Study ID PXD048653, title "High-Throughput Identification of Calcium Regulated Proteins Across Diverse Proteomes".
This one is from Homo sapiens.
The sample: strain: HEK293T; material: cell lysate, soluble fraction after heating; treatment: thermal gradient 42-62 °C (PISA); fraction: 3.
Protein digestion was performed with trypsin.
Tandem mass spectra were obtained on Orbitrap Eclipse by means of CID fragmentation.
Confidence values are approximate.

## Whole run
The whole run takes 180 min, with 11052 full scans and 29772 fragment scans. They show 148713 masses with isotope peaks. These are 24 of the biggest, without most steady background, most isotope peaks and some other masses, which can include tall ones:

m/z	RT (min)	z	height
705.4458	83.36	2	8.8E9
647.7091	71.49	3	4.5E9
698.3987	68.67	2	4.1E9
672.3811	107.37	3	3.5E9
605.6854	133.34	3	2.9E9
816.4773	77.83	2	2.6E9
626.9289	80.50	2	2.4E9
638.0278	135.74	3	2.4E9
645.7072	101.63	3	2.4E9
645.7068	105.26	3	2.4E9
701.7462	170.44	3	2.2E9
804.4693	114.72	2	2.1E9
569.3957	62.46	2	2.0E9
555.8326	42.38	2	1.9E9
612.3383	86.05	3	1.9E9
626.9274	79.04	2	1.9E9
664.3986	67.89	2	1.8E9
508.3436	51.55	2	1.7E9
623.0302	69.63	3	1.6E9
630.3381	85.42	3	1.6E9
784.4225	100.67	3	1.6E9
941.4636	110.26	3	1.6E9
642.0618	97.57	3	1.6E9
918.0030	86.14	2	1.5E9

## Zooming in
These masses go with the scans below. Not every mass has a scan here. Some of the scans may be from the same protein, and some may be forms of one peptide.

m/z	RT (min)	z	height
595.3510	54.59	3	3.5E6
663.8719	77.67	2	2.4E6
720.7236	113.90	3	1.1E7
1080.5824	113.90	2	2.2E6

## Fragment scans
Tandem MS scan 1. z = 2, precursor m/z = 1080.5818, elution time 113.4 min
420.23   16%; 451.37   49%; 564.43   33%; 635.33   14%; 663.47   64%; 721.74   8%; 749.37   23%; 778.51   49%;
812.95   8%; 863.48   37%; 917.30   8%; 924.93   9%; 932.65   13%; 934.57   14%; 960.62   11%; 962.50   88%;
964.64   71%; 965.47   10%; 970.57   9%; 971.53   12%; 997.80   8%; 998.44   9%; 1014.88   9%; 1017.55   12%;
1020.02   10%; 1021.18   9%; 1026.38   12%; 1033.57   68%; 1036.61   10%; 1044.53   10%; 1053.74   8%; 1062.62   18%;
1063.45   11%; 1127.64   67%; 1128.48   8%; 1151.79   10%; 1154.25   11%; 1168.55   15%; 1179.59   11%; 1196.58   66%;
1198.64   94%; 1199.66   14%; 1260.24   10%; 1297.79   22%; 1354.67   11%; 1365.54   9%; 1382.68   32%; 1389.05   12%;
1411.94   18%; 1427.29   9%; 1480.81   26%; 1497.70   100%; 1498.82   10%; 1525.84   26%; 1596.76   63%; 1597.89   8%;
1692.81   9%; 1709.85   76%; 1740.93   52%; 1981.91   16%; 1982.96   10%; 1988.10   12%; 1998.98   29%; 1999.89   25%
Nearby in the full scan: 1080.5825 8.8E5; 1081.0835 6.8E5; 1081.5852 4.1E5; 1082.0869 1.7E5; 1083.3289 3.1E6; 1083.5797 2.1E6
Peaks accounted for:
m/z 663.47: y3
m/z 778.51: y4
m/z 1127.64: y6
m/z 1297.79: y8
m/z 1525.84: y10
m/z 1740.93: y12
m/z 635.33: b3
m/z 749.37: b4
m/z 962.50: b6
m/z 1196.58: b8
m/z 1382.68: b9
m/z 1497.70: b10
m/z 1596.76: b11
m/z 1709.85: b12
m/z 1179.59: b8-NH3
m/z 1692.81: b12-NH3
m/z 1354.67: a9
Putative IDs:
1) (+304.21)-DTNNNVAYWDVLK(+304.21) 0.99
From: WD repeat-containing protein 48 (WDR48, Q8TAF3)

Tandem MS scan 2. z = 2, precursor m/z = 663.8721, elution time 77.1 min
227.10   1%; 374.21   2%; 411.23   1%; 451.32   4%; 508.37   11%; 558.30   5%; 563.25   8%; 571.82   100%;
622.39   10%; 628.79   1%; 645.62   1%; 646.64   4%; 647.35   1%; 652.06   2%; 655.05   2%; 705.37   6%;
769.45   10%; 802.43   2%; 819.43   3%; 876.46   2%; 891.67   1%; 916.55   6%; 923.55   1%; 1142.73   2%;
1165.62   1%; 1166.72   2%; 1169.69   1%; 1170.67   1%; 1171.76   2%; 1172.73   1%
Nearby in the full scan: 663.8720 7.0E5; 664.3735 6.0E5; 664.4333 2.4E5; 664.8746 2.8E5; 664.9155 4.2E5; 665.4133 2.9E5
Peaks accounted for:
m/z 451.32: y1
m/z 622.39: y3
m/z 769.45: y4
m/z 916.55: y5
m/z 571.82: y7++
m/z 411.23: b4
m/z 558.30: b5
m/z 705.37: b6
m/z 819.43: b7
m/z 876.46: b8
Putative IDs:
1) ALPEFFNGK(+304.21) 0.99
From: SWI/SNF complex subunit SMARCC2 (SMARCC2, Q8TAQ2) (or a close relative)

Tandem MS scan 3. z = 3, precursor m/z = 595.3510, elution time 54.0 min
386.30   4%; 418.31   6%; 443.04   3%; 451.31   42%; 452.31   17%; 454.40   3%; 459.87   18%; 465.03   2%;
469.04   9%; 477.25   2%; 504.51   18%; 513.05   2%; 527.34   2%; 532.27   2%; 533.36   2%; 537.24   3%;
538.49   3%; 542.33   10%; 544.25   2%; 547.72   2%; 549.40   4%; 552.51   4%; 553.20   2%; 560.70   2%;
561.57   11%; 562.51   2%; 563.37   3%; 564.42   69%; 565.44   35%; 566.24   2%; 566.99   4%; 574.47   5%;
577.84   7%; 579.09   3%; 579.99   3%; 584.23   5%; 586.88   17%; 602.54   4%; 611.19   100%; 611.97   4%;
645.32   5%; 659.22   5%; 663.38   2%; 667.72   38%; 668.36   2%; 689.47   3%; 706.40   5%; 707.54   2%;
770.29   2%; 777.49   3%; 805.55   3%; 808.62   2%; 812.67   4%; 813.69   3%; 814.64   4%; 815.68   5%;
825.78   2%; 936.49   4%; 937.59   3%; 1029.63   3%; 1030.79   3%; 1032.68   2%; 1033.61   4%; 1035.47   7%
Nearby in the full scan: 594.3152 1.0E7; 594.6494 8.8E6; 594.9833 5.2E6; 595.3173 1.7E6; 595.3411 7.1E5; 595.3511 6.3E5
Peaks accounted for:
m/z 451.31: y1
m/z 564.42: y2
m/z 777.49: y4
m/z 418.31: b1
m/z 706.40: b4
m/z 936.49: b6
m/z 452.31: y1 13C
m/z 565.44: y2 13C
Putative IDs:
1) (+304.21)-LNSSTEANVIK(+304.21) 0.99
From: Nuclear receptor coactivator 7 (NCOA7, Q8NI08)

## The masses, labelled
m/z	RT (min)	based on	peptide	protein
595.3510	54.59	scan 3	(+304.21)-LNSSTEANVIK(+304.21)	NCOA7
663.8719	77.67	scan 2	ALPEFFNGK(+304.21)	SMARCC2 (or a close relative)
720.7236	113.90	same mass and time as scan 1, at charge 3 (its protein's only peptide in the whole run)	(+304.21)-DTNNNVAYWDVLK(+304.21)	WDR48 (rests on one peptide)
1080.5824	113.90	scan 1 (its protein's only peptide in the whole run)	(+304.21)-DTNNNVAYWDVLK(+304.21)	WDR48 (rests on one peptide)